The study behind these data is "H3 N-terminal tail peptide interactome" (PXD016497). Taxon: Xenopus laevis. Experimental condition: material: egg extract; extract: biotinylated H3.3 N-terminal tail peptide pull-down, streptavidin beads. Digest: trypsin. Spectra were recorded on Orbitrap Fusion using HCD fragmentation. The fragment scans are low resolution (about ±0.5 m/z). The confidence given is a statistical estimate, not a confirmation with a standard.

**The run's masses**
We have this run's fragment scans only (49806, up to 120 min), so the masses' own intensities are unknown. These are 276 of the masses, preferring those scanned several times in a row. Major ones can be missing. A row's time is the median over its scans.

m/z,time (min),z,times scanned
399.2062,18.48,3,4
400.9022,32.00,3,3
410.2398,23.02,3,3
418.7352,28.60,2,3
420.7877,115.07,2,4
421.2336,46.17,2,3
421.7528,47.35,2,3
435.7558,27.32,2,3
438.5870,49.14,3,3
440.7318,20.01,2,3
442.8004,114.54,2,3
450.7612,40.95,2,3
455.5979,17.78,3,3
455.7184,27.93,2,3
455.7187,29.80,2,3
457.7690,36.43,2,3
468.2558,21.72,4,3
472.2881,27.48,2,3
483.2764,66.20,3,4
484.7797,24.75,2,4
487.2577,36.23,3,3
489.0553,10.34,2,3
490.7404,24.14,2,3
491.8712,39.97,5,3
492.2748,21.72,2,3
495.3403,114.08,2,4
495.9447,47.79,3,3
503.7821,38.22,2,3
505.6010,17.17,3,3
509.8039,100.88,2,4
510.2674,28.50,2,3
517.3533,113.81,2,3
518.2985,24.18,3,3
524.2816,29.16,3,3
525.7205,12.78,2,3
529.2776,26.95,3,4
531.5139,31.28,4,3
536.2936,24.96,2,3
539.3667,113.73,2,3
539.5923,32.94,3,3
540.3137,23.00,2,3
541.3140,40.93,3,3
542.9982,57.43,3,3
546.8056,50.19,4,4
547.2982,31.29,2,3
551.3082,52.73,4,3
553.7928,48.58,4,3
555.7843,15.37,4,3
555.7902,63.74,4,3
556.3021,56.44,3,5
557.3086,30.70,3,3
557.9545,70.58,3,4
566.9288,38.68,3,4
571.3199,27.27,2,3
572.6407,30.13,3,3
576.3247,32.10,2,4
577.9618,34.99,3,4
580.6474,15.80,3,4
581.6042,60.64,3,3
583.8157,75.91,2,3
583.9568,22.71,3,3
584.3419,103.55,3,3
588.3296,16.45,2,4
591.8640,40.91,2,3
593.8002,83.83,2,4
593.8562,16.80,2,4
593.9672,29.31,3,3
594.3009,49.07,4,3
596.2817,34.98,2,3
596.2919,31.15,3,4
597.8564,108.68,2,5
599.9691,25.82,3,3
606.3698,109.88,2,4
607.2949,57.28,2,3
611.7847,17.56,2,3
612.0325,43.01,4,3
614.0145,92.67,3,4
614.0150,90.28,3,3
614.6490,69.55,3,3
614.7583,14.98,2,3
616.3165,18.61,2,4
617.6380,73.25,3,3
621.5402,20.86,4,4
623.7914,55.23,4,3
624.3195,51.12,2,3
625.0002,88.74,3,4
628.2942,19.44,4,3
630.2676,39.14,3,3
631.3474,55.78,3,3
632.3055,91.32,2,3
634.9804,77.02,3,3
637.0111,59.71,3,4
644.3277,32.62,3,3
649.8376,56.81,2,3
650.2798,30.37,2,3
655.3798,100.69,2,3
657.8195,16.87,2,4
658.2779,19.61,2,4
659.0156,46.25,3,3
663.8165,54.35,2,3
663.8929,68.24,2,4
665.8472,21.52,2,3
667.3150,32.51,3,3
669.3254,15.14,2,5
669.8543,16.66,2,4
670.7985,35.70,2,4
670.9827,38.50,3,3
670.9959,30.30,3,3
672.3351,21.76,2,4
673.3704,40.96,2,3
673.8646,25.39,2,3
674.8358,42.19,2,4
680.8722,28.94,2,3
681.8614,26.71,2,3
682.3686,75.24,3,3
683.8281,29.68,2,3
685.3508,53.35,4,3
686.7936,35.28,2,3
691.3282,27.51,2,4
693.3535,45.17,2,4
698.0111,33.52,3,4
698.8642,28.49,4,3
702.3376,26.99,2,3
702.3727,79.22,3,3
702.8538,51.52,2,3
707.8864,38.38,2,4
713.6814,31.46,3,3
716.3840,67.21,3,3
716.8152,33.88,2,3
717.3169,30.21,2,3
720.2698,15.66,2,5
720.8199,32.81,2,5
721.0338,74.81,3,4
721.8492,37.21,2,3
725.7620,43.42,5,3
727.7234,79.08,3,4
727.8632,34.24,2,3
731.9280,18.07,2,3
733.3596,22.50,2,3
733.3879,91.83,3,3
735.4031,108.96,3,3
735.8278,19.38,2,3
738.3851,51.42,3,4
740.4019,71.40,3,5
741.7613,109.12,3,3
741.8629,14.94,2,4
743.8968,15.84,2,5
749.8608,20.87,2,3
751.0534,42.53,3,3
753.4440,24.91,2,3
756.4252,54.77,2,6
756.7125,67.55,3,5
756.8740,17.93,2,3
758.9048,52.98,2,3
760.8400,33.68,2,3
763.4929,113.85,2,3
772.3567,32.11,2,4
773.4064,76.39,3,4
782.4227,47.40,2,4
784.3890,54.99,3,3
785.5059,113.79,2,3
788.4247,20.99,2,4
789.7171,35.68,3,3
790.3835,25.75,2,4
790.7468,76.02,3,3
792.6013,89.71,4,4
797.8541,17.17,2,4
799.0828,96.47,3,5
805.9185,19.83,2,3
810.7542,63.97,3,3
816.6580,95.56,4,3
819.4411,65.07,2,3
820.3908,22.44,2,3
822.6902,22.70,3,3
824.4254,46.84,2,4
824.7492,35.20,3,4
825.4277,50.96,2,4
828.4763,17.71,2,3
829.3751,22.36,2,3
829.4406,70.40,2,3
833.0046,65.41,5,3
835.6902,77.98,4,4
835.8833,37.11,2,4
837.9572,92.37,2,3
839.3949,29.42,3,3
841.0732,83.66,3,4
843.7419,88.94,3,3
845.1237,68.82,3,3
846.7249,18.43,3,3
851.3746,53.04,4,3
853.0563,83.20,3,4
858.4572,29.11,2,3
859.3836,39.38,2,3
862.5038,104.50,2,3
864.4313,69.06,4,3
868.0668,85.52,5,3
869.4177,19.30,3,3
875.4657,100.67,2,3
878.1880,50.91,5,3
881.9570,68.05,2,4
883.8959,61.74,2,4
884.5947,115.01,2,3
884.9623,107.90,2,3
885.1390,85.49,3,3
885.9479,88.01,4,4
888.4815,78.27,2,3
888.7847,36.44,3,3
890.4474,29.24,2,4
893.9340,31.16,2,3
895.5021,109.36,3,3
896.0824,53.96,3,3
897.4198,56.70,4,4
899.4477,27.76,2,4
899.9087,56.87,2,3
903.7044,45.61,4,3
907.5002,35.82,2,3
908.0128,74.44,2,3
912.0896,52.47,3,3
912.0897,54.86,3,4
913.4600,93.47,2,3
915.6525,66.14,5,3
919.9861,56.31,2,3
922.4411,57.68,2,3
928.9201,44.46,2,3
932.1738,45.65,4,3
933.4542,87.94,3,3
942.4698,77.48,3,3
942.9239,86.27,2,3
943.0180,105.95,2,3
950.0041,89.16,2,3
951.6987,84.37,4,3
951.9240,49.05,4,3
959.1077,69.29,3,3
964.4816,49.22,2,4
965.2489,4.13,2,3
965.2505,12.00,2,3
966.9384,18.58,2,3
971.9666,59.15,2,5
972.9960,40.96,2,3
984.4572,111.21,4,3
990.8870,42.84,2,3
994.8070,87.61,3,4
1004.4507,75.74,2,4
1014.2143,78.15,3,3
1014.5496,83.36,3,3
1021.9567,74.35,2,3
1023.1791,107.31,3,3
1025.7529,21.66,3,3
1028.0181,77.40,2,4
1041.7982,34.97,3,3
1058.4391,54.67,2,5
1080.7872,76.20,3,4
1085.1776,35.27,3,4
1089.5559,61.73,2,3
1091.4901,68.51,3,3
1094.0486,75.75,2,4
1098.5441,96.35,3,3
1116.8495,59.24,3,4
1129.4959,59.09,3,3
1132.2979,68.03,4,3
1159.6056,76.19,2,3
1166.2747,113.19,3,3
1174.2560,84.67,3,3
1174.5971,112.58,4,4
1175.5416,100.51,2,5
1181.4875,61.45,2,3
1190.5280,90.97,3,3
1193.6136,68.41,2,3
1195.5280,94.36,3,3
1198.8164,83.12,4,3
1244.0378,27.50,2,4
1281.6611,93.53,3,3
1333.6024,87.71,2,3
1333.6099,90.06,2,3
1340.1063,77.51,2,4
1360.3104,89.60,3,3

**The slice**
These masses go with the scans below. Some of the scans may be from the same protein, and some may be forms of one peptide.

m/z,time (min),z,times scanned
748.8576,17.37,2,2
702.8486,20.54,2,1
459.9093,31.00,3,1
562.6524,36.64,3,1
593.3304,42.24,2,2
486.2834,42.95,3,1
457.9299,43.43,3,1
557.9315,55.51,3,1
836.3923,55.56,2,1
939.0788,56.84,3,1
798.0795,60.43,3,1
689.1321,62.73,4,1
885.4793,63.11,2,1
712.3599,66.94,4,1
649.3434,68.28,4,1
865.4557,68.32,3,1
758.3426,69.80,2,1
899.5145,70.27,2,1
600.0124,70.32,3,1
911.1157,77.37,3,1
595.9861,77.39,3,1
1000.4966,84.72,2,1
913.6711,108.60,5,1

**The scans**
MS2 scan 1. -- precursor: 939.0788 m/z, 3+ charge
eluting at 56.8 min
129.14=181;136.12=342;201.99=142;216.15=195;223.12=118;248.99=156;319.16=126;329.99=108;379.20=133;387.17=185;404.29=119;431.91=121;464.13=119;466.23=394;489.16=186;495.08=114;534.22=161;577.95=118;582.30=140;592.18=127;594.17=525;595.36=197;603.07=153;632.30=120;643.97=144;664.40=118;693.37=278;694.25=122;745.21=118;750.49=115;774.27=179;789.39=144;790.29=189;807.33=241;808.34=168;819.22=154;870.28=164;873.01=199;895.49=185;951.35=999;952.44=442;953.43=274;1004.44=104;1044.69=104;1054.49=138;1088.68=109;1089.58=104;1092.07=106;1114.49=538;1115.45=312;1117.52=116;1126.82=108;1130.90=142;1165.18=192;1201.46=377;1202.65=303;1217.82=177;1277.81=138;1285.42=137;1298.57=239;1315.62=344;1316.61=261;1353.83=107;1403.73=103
Peak identities:
y3+	379.20
y4+	466.23
y5+	594.17
y6+	693.37
y7+	807.33
y7++	404.29
y9+	951.35
y10+	1114.49
y11+	1201.46
y12+	1315.62
b2+	216.15
b3+	329.99
b4+	387.17
b5+	534.22
b8+	790.29
b14++	750.49
y12-NH3+	1298.57
immonium Y	136.12
y5+ isotope	595.36
y6+ isotope	694.25
y9+ isotope	952.44
y10+ isotope	1115.45
y11+ isotope	1202.65
y12+ isotope	1316.61
Best match: SQNGFGAQNYNGNFNSYGSNVQSGFR picked at isotope +1 (0.30); else SQNGFGAQNYNGNFNSYGSN[Deamidated]VQSGFR (0.25); else SQNGFGAQNYN[Deamidated]GNFNSYGSNVQSGFR (0.15); else SQNGFGAQNYNGNFNSYGSNVQ[Deamidated]SGFR (0.10)
Source protein: Probable ATP-dependent RNA helicase DDX5 (ddx5.L, Q9I8S3), if the peptide is right

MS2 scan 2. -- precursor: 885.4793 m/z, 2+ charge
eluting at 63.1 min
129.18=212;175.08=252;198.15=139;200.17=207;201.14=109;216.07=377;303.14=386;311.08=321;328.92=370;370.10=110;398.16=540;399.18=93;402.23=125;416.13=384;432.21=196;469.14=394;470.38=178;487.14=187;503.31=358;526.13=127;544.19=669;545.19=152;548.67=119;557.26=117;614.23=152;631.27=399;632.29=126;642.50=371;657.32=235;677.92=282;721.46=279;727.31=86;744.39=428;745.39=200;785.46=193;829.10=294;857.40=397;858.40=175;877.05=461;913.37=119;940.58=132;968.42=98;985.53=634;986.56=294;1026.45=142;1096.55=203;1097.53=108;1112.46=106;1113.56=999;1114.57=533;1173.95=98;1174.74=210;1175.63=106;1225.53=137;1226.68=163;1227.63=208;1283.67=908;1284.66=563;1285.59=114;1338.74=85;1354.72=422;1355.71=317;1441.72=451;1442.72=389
Peak identities:
y1+	175.08
y2+	303.14
y3+	432.21
y4+	503.31
y5+	631.27
y6+	744.39
y7+	857.40
y8+	985.53
y9+	1113.56
y9++	557.26
y10+	1226.68
y11+	1283.67
y11++	642.50
y12+	1354.72
y12++	677.92
y13+	1441.72
y13++	721.46
y15++	829.10
b4+	416.13
b5+	487.14
b6+	544.19
b7+	657.32
b9+	913.37
b10+	1026.45
b13+	1338.74
y5-NH3+	614.23
y6-NH3+	727.31
y8-NH3+	968.42
y9-NH3+	1096.55
b3-H2O+	311.08
b4-H2O+	398.16
b5-H2O+	469.14
b6-H2O+	526.13
y14++ or b8+	785.46
b6+ isotope	545.19
y5+ isotope	632.29
y6+ isotope	745.39
y7+ isotope	858.40
y8+ isotope	986.56
y9-NH3+ isotope	1097.53
y9+ isotope	1114.57
y11+ isotope	1284.66
y12+ isotope	1355.71
y13+ isotope	1442.72
Best match: [Acetyl]-ASQSAGIQQLLQAEKR (0.99)
Source protein: V-type proton ATPase subunit G (atp6v1g1.L, A0A8J1LJB7)

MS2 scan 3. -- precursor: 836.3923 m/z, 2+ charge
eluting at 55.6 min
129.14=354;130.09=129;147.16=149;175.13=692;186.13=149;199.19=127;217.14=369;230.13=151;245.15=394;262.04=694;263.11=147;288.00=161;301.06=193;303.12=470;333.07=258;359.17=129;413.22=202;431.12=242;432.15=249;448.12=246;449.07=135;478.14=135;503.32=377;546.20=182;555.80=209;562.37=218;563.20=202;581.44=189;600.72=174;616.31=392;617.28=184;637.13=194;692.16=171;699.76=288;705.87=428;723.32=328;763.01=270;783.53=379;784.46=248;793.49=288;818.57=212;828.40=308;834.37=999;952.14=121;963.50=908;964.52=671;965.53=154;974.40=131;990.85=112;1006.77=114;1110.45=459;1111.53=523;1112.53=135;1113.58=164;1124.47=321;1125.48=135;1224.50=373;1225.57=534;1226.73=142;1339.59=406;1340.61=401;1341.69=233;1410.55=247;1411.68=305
Peak identities:
y1+	175.13
y2+	303.12
y3+	432.15
y4+	503.32
y5+	616.31
y7+	834.37
y8+	963.50
y9+	1110.45
y9++	555.80
y10+	1224.50
y11+	1339.59
y12+	1410.55
y12++	705.87
y13++	763.01
b2+	262.04
b3+	333.07
b4+	448.12
b4-NH3+	431.12
b6-NH3+	692.16
y5+ isotope	617.28
y8+ isotope	964.52
y11+ isotope	1340.61
Best match: FNADNFESMLAEKR (0.99)
Source protein: Rpl10-prov protein (rpl10.S, Q7ZXK4)

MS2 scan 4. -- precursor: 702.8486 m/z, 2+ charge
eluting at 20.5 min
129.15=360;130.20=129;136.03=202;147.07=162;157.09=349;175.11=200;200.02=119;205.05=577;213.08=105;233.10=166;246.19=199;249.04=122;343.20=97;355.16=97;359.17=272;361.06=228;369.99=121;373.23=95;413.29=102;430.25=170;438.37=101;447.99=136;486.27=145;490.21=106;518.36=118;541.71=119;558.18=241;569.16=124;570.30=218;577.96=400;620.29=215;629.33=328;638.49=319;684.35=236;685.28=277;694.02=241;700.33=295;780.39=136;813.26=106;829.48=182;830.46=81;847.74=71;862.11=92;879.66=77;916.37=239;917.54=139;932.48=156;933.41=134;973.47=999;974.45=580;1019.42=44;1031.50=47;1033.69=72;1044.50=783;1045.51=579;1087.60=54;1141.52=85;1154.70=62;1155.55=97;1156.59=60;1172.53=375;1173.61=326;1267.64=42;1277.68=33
Peak identities:
y1+	175.11
y2+	246.19
y3+	359.17
y4+	430.25
y6+	629.33
y7+	700.33
y8+	829.48
y9+	916.37
y10+	973.47
y11+	1044.50
y12+	1172.53
b2+	233.10
b3+	361.06
y1-H2O+	157.09
y12-H2O+	1154.70
y12-NH3+	1155.55
y12-H2O++	577.96
b3-H2O+	343.20
b12-H2O+	1141.52
a2+	205.05
b6-H2O+ or y5+	558.18
precursor-H2O++	694.02
y8+ isotope	830.46
y9+ isotope	917.54
y10+ isotope	974.45
y11+ isotope	1045.51
y12-NH3+ isotope	1156.59
y12+ isotope	1173.61
Best match: TMQAGSEAAQALAR (0.99)
Source protein: Aminopeptidase B (XELAEV_18012237mg, A0A974HXY5)

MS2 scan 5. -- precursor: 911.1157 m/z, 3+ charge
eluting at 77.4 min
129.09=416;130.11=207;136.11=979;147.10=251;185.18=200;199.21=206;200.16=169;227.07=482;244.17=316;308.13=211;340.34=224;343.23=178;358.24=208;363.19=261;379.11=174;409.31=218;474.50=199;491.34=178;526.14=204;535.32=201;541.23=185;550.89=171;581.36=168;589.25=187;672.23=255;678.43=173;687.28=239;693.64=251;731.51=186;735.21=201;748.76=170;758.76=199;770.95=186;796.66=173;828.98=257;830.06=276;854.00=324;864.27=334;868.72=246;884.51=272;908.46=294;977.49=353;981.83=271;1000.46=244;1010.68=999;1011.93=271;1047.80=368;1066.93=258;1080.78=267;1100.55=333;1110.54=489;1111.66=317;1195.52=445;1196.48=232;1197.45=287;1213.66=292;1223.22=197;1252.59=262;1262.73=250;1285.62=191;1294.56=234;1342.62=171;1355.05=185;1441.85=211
Peak identities:
y1+	147.10
y3+	363.19
y8+	864.27
y10+	1100.55
y10++	550.89
y11+	1213.66
y12+	1342.62
y12++	672.23
y17++	981.83
y18++	1010.68
y19++	1066.93
y20++	1110.54
y23+++	854.00
y1-H2O+	129.09
y16-H2O++	908.46
b6-H2O+	581.36
Best match: ATPELSIGEFESQELHVESATLSEK (0.99)
Source protein: Proliferation marker protein Ki-67 isoform X1 (mki67.L, A0A8J1L4S6)

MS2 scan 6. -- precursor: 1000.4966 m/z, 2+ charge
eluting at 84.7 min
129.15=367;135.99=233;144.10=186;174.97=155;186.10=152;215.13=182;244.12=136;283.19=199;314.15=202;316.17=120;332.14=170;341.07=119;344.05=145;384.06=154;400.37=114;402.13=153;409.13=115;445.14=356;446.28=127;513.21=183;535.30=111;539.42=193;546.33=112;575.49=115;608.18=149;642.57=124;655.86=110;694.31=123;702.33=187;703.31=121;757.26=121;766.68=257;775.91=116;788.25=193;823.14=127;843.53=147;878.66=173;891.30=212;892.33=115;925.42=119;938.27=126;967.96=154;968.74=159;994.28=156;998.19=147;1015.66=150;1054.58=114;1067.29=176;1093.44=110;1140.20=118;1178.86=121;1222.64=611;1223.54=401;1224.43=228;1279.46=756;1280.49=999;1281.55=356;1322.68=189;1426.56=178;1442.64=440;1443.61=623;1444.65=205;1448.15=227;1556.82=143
Peak identities:
y1+	174.97
y9+	891.30
y10+	1054.58
y12+	1222.64
y13+	1279.46
y14+	1442.64
b2+	215.13
b3+	316.17
b13+	1426.56
y5+ or b4+	445.14
immonium Y	135.99
y9+ isotope	892.33
y12+ isotope	1223.54
Best match: ITTELYGPAYTCLEAAAGR (0.99)
Source protein: Aminopeptidase B (XELAEV_18012237mg, A0A974HXY5)

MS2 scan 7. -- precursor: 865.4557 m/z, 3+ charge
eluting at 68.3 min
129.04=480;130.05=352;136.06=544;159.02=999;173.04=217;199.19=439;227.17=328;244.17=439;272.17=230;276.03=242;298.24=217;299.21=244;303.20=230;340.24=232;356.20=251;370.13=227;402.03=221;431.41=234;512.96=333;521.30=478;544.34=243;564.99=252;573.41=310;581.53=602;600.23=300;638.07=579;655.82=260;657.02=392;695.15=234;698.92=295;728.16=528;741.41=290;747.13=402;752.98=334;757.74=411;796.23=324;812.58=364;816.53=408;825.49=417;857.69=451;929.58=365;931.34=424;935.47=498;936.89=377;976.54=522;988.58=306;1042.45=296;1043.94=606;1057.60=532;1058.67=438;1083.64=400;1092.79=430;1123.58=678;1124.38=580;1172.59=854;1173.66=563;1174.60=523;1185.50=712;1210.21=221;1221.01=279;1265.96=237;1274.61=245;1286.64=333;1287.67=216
Peak identities:
y2+	303.20
y3+	431.41
y4+	544.34
y8+	929.58
y9+	1057.60
y10+	1172.59
b2+	227.17
b10+	1123.58
b11++	655.82
y1-H2O+	129.04
a2+	199.19
immonium W	159.02
y9+ isotope	1058.67
b10+ isotope	1124.38
y10+ isotope	1173.66
Best match: ILNAHMDSLQWIDQNSALLQRK (0.99)
Source protein: Nuclear pore glycoprotein p62 (nup62.L, A0A8J1LET0)

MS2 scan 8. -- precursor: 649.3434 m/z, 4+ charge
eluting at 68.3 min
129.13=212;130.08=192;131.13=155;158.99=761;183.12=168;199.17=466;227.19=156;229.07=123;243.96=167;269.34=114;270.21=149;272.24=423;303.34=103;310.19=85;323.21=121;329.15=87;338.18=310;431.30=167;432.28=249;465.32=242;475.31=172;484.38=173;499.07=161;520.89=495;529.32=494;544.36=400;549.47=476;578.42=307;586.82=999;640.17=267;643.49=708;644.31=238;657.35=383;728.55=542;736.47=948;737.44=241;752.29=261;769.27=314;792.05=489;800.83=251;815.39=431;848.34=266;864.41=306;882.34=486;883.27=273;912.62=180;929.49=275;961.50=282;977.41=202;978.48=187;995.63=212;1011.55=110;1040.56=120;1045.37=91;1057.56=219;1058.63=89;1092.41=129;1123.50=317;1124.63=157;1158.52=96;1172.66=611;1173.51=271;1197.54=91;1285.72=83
The same neutral mass as scan 7, at another charge and at about the same time. The peaks in common include that scan's b2+, b10+, y3+, y4+, y8+, y9+ and y10+.
Peak identities:
y3+	431.30
y4+	544.36
y5+	657.35
y5++	329.15
y7+	815.39
y8+	929.49
y8++	465.32
y9+	1057.56
y9++	529.32
y10+	1172.66
y10++	586.82
y11+	1285.72
y11++	643.49
y12++	736.47
y13++	800.83
y18++	1092.41
y19+++	752.29
b2+	227.19
b8+	882.34
b10+	1123.50
b13++	769.27
y1-H2O+	129.13
y9-NH3+	1040.56
b3-H2O+	323.21
b9-H2O+	977.41
a2+	199.17
y6+ or y18+++	728.55
immonium W	158.99
b8+ isotope	883.27
y9+ isotope	1058.63
b10+ isotope	1124.63
y10+ isotope	1173.51
Best match: ILNAHMDSLQWIDQNSALLQRK (0.99)
Source protein: Nuclear pore glycoprotein p62 (nup62.L, A0A8J1LET0)

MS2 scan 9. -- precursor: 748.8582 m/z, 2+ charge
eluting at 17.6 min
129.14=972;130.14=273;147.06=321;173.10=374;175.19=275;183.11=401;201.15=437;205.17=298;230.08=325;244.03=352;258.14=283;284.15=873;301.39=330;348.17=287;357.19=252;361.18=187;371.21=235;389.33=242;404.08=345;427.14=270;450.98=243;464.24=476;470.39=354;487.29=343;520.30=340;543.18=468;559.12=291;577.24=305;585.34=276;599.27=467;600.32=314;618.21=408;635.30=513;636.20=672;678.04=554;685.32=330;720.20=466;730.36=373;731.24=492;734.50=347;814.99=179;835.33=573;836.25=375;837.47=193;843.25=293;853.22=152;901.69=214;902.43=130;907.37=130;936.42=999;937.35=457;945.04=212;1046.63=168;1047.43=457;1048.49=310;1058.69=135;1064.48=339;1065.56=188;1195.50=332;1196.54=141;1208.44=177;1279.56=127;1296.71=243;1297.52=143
Peak identities:
y1+	147.06
y4+	520.30
y5+	635.30
y6+	734.50
y7+	835.33
y8+	936.42
y9+	1064.48
y10+	1195.50
y11+	1296.71
b2+	201.15
y1-H2O+	129.14
y2-NH3+	258.14
y11-NH3+	1279.56
b2-H2O+	183.11
b3-H2O+	284.15
a2+	173.10
y7+ isotope	836.25
y8+ isotope	937.35
y9+ isotope	1065.56
y10+ isotope	1196.54
y11+ isotope	1297.52
Best match: VTTMQTTVDNMQK (0.99)
Source protein: Nucleoprotein TPR (tpr, Q5EE04)

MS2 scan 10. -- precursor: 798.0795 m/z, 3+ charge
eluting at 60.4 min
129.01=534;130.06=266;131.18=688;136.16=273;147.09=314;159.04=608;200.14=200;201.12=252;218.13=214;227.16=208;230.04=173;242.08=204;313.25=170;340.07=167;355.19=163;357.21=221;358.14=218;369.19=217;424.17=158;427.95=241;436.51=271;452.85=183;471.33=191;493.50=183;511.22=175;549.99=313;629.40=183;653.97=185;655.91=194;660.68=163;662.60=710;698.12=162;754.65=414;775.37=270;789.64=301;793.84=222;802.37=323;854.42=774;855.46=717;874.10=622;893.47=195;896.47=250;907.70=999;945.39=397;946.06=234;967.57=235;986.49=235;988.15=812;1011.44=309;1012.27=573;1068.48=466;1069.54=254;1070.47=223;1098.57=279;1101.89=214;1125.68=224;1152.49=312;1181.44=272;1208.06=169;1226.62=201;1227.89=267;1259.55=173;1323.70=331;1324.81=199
Peak identities:
y1+	147.09
y3++	131.18
y4+	424.17
y5+	511.22
y9+	1011.44
y10+	1068.48
y11+	1181.44
b7+	775.37
b9++	493.50
b10+	1098.57
b10++	549.99
y1-H2O+	129.01
b8-H2O+	854.42
b9-H2O+	967.57
b12-H2O++	653.97
immonium Y	136.16
y10+ isotope	1069.54
Best match: GYRVNANPIIIIGQEQDSYGGK (0.99)
Source protein: Pentraxin family member (LOC108699321, A0A1L8FBB8)

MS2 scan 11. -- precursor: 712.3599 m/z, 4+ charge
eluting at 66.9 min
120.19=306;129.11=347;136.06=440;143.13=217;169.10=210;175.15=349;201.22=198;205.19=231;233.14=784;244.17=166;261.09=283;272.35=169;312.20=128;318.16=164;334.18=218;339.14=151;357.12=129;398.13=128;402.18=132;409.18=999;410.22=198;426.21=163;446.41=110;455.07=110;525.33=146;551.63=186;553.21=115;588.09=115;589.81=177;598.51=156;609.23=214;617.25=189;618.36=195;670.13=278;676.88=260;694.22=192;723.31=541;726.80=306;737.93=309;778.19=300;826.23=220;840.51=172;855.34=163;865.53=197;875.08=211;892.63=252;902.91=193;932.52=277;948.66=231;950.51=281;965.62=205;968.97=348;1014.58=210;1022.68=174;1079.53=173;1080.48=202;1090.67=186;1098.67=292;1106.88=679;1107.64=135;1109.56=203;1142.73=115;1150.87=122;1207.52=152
Peak identities:
y1+	175.15
y2+	312.20
y3+	409.18
y3++	205.19
y5+	609.23
y6+	723.31
y8+	950.51
y9+	1079.53
y10+	1207.52
y13++	778.19
y16++	965.62
y17++	1022.68
y19++	1106.88
y19+++	737.93
b2+	261.09
b3+	318.16
b6-H2O+	617.25
a2+	233.14
immonium F	120.19
y3+ isotope	410.22
Best match: LFGETSPANFNNSFLKENINSIPHR (0.99)
Source protein: N-alpha-acetyltransferase 15, NatA auxiliary subunit (XELAEV_18005568mg, A0A974DZH3)

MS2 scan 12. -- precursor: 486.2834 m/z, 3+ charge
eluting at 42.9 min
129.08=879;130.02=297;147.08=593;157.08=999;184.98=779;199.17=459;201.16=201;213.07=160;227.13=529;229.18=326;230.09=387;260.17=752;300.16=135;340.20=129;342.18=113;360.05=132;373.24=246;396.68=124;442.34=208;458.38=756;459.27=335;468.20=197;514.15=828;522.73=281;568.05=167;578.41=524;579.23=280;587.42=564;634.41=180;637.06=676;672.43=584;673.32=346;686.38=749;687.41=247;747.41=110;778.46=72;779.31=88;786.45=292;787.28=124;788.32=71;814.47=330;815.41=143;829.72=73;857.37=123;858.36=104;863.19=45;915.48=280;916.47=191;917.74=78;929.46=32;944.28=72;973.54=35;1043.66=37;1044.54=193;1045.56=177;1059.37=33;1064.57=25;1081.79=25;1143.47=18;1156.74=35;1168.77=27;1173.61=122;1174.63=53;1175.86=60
Peak identities:
y3++	201.16
y4+	514.15
y6+	686.38
y7+	814.47
y8+	915.48
y8++	458.38
y9+	1044.54
y9++	522.73
y10+	1173.61
y10++	587.42
y11++	637.06
y12++	672.43
b2+	184.98
a2+ or y1-H2O+	157.08
y6+ isotope	687.41
y7+ isotope	815.41
y8+ isotope	916.47
y10+ isotope	1174.63
Best match: LAVEETKGDLLLR (0.99)
Source protein: a variant or close relative of N-alpha-acetyltransferase 15, NatA auxiliary subunit (XELAEV_18005568mg, A0A974DZH3)

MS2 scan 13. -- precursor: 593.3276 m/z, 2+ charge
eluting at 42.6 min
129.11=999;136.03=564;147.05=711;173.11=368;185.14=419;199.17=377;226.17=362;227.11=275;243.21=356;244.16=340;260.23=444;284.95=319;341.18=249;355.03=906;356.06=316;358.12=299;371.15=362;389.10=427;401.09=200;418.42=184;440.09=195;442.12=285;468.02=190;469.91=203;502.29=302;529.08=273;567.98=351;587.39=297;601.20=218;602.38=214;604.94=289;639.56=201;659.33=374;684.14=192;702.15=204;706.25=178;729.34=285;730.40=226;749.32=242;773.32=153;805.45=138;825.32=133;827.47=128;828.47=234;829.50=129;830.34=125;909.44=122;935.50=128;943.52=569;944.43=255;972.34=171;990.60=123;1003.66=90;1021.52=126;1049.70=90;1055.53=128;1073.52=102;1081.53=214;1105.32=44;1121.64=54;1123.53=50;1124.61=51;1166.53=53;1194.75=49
Peak identities:
y1+	147.05
y2+	260.23
y3+	389.10
y4+	502.29
y6+	729.34
y7+	828.47
y8+	943.52
b2+	243.21
b3+	358.12
y1-H2O+	129.11
b3-NH3+	341.18
b4-NH3+	440.09
b8-NH3+	909.44
b9-H2O+	1021.52
y7+ isotope	829.50
y8+ isotope	944.43
Best match: NQDVQVLELK (0.99)
Source protein: Nucleoprotein TPR (tpr, Q5EE04)

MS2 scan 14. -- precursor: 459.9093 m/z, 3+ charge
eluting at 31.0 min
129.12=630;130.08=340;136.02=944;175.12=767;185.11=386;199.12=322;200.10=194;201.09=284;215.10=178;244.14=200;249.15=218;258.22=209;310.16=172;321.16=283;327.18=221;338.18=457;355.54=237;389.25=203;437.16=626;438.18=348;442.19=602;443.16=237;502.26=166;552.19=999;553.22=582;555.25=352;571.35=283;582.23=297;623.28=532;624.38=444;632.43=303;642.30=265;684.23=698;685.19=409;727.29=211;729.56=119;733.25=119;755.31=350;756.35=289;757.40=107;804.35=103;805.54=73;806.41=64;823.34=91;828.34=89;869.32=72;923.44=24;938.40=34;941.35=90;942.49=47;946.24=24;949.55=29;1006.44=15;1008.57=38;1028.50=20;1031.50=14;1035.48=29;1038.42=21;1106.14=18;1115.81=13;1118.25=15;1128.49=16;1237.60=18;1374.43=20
Peak identities:
y1+	175.12
y2+	338.18
y3+	437.16
y4+	552.19
y5+	623.28
y7+	823.34
y8+	938.40
b3+	327.18
b5+	555.25
b6+	684.23
b7+	755.31
b9+	941.35
y2-NH3+	321.16
b3-NH3+	310.16
b9-H2O+	923.44
immonium Y	136.02
b6+ isotope	685.19
b9+ isotope	942.49
Best match: LGRLDEAADVYR (0.99)
Source protein: N-alpha-acetyltransferase 15, NatA auxiliary subunit (XELAEV_18005568mg, A0A974DZH3)

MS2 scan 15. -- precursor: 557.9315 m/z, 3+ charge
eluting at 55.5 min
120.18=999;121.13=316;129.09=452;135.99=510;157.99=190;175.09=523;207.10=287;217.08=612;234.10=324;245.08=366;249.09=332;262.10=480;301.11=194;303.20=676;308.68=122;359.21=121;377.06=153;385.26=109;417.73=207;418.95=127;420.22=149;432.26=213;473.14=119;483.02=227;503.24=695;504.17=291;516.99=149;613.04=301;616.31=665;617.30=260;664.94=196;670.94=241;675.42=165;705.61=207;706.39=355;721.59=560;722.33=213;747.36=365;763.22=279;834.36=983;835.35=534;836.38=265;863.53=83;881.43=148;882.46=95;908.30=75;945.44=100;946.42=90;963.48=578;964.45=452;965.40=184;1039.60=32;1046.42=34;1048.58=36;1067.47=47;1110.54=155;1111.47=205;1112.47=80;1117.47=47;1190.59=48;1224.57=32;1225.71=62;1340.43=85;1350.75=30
Same neutral mass as scan 3, at another charge and at about the same time. Shared peaks include scan 3's y4+, y5+, y7+, y8+, y9+, y10+, y12++ and y13++.
Peak identities:
y1+	175.09
y2+	303.20
y3+	432.26
y4+	503.24
y5+	616.31
y5++	308.68
y6+	747.36
y7+	834.36
y7++	417.73
y8+	963.48
y9+	1110.54
y10+	1224.57
y10++	613.04
y12++	705.61
y13++	763.22
b2+	262.10
y8-H2O+	945.44
b2-NH3+	245.08
b8-NH3+	908.30
a2+	234.10
immonium F	120.18
y4+ isotope	504.17
y5+ isotope	617.30
y7+ isotope	835.35
y8+ isotope	964.45
Best match: FNADNFESMLAEKR (0.99)
Source protein: Rpl10-prov protein (rpl10.S, Q7ZXK4)

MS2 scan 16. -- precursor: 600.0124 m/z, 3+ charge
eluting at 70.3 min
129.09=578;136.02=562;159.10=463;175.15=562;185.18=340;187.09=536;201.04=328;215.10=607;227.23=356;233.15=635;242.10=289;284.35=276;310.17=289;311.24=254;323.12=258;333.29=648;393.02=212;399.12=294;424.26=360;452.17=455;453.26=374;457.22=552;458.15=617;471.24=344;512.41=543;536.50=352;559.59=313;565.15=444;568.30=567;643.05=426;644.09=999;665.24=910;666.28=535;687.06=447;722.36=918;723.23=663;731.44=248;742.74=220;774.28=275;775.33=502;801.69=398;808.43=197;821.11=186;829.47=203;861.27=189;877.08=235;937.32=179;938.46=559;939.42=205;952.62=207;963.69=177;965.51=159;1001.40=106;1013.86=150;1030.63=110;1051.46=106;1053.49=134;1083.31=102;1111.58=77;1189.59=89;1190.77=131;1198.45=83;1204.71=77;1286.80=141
Peak identities:
y1+	175.15
y4+	471.24
y5+	568.30
y6+	665.24
y6++	333.29
y7+	722.36
y11+	1189.59
y12+	1286.80
y12++	644.09
b2+	215.10
b5+	512.41
b3-H2O+	310.17
a2+	187.09
Best match: LTILAPPQELGPPPAQR (0.99)
Source protein: Nucleoprotein TPR (tpr, Q5EE04)

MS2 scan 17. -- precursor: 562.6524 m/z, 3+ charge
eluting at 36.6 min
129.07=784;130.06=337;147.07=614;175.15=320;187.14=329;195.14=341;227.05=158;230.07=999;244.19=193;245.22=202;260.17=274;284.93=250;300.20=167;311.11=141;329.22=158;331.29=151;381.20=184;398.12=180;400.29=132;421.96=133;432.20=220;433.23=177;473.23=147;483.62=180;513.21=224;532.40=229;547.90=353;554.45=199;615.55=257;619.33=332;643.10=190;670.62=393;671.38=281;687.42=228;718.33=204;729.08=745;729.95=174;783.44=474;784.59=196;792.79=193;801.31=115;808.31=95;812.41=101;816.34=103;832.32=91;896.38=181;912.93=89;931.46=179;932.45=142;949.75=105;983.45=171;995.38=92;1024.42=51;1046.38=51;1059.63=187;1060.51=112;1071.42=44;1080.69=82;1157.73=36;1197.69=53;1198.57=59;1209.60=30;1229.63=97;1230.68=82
Peak identities:
y1+	147.07
y2+	260.17
y3+	331.29
y4+	432.20
y7+	687.42
y8+	816.34
y9+	931.46
y10+	1059.63
y12+	1229.63
y12++	615.55
y14++	729.08
y15++	792.79
b2+	230.07
b3+	329.22
y1-H2O+	129.07
b3-H2O+	311.11
b12-H2O++ or b12-NH3++	619.33
y10+ isotope	1060.51
y12+ isotope	1230.68
Best match: TQVQGIKDEAALTAIK (0.99)
Source protein: Kinesin-like protein (XB5953084.L, A0A8J0VK45)

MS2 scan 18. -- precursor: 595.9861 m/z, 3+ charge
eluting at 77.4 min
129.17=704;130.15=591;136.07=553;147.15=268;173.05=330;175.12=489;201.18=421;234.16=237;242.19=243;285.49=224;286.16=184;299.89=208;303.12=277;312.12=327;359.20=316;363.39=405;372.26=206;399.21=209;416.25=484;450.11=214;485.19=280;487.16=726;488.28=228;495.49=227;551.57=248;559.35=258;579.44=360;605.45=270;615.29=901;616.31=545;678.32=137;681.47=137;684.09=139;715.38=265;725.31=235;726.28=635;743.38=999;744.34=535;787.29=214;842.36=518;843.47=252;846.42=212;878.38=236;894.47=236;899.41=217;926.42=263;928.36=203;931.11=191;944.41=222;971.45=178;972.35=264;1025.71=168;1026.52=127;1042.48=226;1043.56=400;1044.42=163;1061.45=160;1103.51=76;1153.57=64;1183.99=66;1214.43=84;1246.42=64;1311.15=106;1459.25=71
Peak identities:
y1+	175.12
y2+	303.12
y3+	416.25
y4+	487.16
y5+	615.29
y6+	743.38
y6++	372.26
y7+	842.36
y8+	971.45
y9+	1042.48
b9+	944.41
b10+	1043.56
y2-NH3+	286.16
y6-H2O+	725.31
b3-NH3+	312.12
b5-H2O+	485.19
b9-H2O+	926.42
b7-H2O+ or y6-NH3+	726.28
y4+ isotope	488.28
y7+ isotope	843.47
b10+ isotope	1044.42
Best match: QSLSSLQAEVQQALQR (0.99)
Source protein: Nucleoprotein TPR (tpr, Q5EE04)

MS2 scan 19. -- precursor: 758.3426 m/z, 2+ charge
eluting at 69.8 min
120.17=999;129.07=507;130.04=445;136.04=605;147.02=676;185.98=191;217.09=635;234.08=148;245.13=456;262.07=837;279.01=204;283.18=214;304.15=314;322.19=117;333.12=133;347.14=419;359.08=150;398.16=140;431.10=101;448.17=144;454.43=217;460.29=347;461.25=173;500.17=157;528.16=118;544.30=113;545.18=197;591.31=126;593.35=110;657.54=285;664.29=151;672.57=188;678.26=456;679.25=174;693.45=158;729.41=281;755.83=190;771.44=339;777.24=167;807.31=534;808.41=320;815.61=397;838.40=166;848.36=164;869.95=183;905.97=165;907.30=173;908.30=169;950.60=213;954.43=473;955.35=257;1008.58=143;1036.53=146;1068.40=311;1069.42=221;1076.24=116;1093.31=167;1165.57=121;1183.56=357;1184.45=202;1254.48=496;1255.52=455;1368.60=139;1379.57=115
Against scan 3, this peptide measures about 156.10 Da lighter. Shared peaks include scan 3's b2+, b3+ and b4+. Shifted by that mass: scan 3's y2+ to 147.02 (y1+ here), y4+ to 347.14 (y3+ here), y5+ to 460.29 (y4+ here), y7+ to 678.26 (y6+ here), y8+ to 807.31 (y7+ here).
Peak identities:
y1+	147.02
y3+	347.14
y4+	460.29
y5+	591.31
y6+	678.26
y7+	807.31
y8+	954.43
y9+	1068.40
y10+	1183.56
y11+	1254.48
y12+	1368.60
b2+	262.07
b3+	333.12
b4+	448.17
b7+	838.40
y1-H2O+	129.07
b2-NH3+	245.13
b4-NH3+	431.10
b5-H2O+	544.30
b5-NH3+	545.18
b8-H2O+	907.30
a2+	234.08
y6+ isotope	679.25
y7+ isotope	808.41
y8+ isotope	955.35
y9+ isotope	1069.42
y10+ isotope	1184.45
y11+ isotope	1255.52
Best match: FNADNFESMLAEK (0.99)
Source protein: Rpl10-prov protein (rpl10.S, Q7ZXK4)

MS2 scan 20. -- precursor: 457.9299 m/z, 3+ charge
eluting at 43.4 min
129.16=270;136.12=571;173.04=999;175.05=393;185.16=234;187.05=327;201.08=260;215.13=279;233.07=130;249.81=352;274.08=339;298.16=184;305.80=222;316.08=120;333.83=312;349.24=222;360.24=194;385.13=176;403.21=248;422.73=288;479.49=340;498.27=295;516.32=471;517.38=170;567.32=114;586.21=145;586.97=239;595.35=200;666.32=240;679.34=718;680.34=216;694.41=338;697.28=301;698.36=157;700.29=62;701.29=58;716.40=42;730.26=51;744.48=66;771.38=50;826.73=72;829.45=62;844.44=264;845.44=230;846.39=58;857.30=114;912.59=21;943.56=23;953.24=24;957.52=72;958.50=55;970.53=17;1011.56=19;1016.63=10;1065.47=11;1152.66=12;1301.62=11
Peak identities:
y1+	175.05
y3+	360.24
y5++	305.80
y6+	697.28
y6++	349.24
y6+++	233.07
y7+	844.44
y7++	422.73
y8+	957.52
y8++	479.49
y10++	586.21
b2+	201.08
b3+	316.08
y2-NH3+	215.13
b3-H2O+	298.16
b7-H2O+	744.48
a2+	173.04
y6+ isotope	698.36
y8+ isotope	958.50
Best match: SLDVIFSHIKGR (0.99)
Source protein: Kinesin-like protein (XB5953084.L, A0A8J0VK45)

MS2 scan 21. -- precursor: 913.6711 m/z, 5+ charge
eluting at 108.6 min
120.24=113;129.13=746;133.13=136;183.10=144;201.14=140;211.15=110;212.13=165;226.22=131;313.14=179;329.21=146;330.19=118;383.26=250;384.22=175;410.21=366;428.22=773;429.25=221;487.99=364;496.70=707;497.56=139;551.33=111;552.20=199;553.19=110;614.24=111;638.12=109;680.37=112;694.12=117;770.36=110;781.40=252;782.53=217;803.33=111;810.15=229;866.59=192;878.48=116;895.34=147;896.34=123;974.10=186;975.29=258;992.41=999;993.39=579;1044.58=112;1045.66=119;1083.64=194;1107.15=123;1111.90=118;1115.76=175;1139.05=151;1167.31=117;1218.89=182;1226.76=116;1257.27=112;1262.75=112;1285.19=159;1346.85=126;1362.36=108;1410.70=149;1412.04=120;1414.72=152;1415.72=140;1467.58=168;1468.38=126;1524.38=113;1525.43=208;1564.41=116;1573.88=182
Peak identities:
y3++	226.22
y4+	552.20
y5+	680.37
y6+	781.40
y7+	895.34
y8+	992.41
y8++	496.70
y12+	1414.72
y21++	1218.89
y24++	1412.04
b2+	201.14
b3+	329.21
b4+	428.22
b24++	1346.85
b2-H2O+	183.10
b4-H2O+	410.21
b4+ isotope	429.25
y8+ isotope	993.39
y12+ isotope	1415.72
Best match: AEKVPGIDPSFVFLQLYHSPFFGDESNKPILVPNTQTFER (0.90)
Source protein: Tuberin (tsc2.L, A0A8J1LV85)

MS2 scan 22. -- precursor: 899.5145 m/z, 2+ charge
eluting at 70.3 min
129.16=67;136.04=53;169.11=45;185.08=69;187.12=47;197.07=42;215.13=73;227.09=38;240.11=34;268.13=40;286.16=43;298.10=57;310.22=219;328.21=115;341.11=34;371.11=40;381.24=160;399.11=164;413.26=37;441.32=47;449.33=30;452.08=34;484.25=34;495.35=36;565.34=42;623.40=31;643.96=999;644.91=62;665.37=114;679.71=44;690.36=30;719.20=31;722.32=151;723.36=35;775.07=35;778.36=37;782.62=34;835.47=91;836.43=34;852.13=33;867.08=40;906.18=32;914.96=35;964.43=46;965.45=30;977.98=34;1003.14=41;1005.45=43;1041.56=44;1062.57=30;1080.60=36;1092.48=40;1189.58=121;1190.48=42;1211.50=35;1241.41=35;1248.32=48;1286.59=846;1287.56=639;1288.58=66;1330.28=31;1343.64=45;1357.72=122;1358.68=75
Same neutral mass as scan 16, in a different charge state and at about the same time. The peaks in common include that scan's b2+, y6+, y7+, y11+, y12+ and y12++.
Peak identities:
y6+	665.37
y7+	722.32
y8+	835.47
y9+	964.43
y10+	1092.48
y11+	1189.58
y12+	1286.59
y12++	643.96
y13+	1357.72
b2+	215.13
b3+	328.21
b4+	441.32
y2-NH3+	286.16
b2-H2O+	197.07
b3-H2O+	310.22
a2+	187.12
a4+	413.26
a5+	484.25
y7+ isotope	723.36
y8+ isotope	836.43
y9+ isotope	965.45
y11+ isotope	1190.48
y12+ isotope	1287.56
y13+ isotope	1358.68
Best match: LTILAPPQELGPPPAQR (0.99)
Source protein: Nucleoprotein TPR (tpr, Q5EE04)

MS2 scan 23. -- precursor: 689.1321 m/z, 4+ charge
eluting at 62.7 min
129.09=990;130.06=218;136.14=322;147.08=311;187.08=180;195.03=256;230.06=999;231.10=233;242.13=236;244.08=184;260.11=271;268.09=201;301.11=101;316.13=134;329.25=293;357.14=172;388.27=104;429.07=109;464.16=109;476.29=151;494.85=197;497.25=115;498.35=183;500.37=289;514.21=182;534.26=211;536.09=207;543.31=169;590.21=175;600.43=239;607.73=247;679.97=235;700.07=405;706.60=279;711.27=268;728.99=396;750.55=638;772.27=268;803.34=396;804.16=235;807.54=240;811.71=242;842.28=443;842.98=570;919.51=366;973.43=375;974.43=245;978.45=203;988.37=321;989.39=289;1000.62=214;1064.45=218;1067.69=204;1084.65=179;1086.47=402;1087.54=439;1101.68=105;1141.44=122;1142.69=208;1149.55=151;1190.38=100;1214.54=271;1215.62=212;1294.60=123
Against scan 17, this peptide measures about 1067.56 Da heavier. Shared peaks include that scan's b2+, b3+, y1+ and y2+. Moved by the same mass, divided by the ion's charge: scan 17's y12++ to 1149.55 (y21++ here).
Peak identities:
y1+	147.08
y2+	260.11
y3++	187.08
y8+	973.43
y9+	1086.47
y10+	1214.54
y12++	700.07
y13++	750.55
y15++	842.98
y19++	1064.45
y21++	1149.55
b2+	230.06
b3+	329.25
b5+	514.21
b9++	500.37
b11+	1141.44
y1-H2O+	129.09
y2-H2O+	242.13
b5-NH3+	497.25
a3+	301.11
y8+ isotope	974.43
y10+ isotope	1215.62
Best match: TQVQGIKDEAALTAIKLNDENQLLK (0.99)
Source protein: Kinesin-like protein (XB5953084.L, A0A8J0VK45)

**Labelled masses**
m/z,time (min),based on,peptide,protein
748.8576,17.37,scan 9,VTTMQTTVDNMQK,tpr
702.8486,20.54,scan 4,TMQAGSEAAQALAR,Aminopeptidase B (A0A974HXY5)
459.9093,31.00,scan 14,LGRLDEAADVYR,"N-alpha-acetyltransferase 15, NatA auxiliary subunit (A0A974DZH3)"
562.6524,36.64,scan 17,TQVQGIKDEAALTAIK,Kinesin-like protein (A0A8J0VK45)
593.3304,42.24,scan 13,NQDVQVLELK,tpr
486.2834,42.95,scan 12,LAVEETKGDLLLR,"a variant or close relative of N-alpha-acetyltransferase 15, NatA auxiliary subunit (A0A974DZH3)"
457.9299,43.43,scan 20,SLDVIFSHIKGR,Kinesin-like protein (A0A8J0VK45)
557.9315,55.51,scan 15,FNADNFESMLAEKR,rpl10.S
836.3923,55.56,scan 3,FNADNFESMLAEKR,rpl10.S
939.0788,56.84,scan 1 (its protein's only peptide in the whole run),SQNGFGAQNYNGNFNSYGSNVQSGFR picked at isotope +1 (only a guess),"ddx5.L, if the peptide is right (rests on one peptide)"
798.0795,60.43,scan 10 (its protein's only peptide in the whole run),GYRVNANPIIIIGQEQDSYGGK,Pentraxin family member (A0A1L8FBB8) (rests on one peptide)
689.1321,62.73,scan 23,TQVQGIKDEAALTAIKLNDENQLLK,Kinesin-like protein (A0A8J0VK45)
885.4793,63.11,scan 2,[Acetyl]-ASQSAGIQQLLQAEKR,atp6v1g1.L
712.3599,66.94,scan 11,LFGETSPANFNNSFLKENINSIPHR,"N-alpha-acetyltransferase 15, NatA auxiliary subunit (A0A974DZH3)"
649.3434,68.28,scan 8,ILNAHMDSLQWIDQNSALLQRK,nup62.L
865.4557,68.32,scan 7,ILNAHMDSLQWIDQNSALLQRK,nup62.L
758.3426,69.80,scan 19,FNADNFESMLAEK,rpl10.S
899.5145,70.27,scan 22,LTILAPPQELGPPPAQR,tpr
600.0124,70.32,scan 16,LTILAPPQELGPPPAQR,tpr
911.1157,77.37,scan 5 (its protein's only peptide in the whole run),ATPELSIGEFESQELHVESATLSEK,mki67.L (rests on one peptide)
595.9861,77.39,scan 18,QSLSSLQAEVQQALQR,tpr
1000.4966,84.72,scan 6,ITTELYGPAYTCLEAAAGR,Aminopeptidase B (A0A974HXY5)
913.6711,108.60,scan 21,AEKVPGIDPSFVFLQLYHSPFFGDESNKPILVPNTQTFER,tsc2.L

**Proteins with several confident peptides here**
- Scans 3, 15 and 19: 2 peptides of Rpl10-prov protein (rpl10.S, Q7ZXK4). These scans cover residues 176-189 of its 215 residues.
- Scans 4 and 6: 2 peptides of Aminopeptidase B (XELAEV_18012237mg, A0A974HXY5). These scans cover residues 329-347 and 581-594 of its 618 residues.
- Scans 9, 13, 16, 18 and 22: 4 peptides of Nucleoprotein TPR (tpr, Q5EE04). These scans cover residues 542-551, 713-728, 1162-1174 and 1728-1744 of its 1997 residues.
- Scans 11, 12 and 14: 3 peptides of N-alpha-acetyltransferase 15, NatA auxiliary subunit (XELAEV_18005568mg, A0A974DZH3) or of its close relatives.
- Scans 17, 20 and 23: 3 peptides of Kinesin-like protein (XB5953084.L, A0A8J0VK45). These scans cover residues 190-201 and 696-720 of its 814 residues.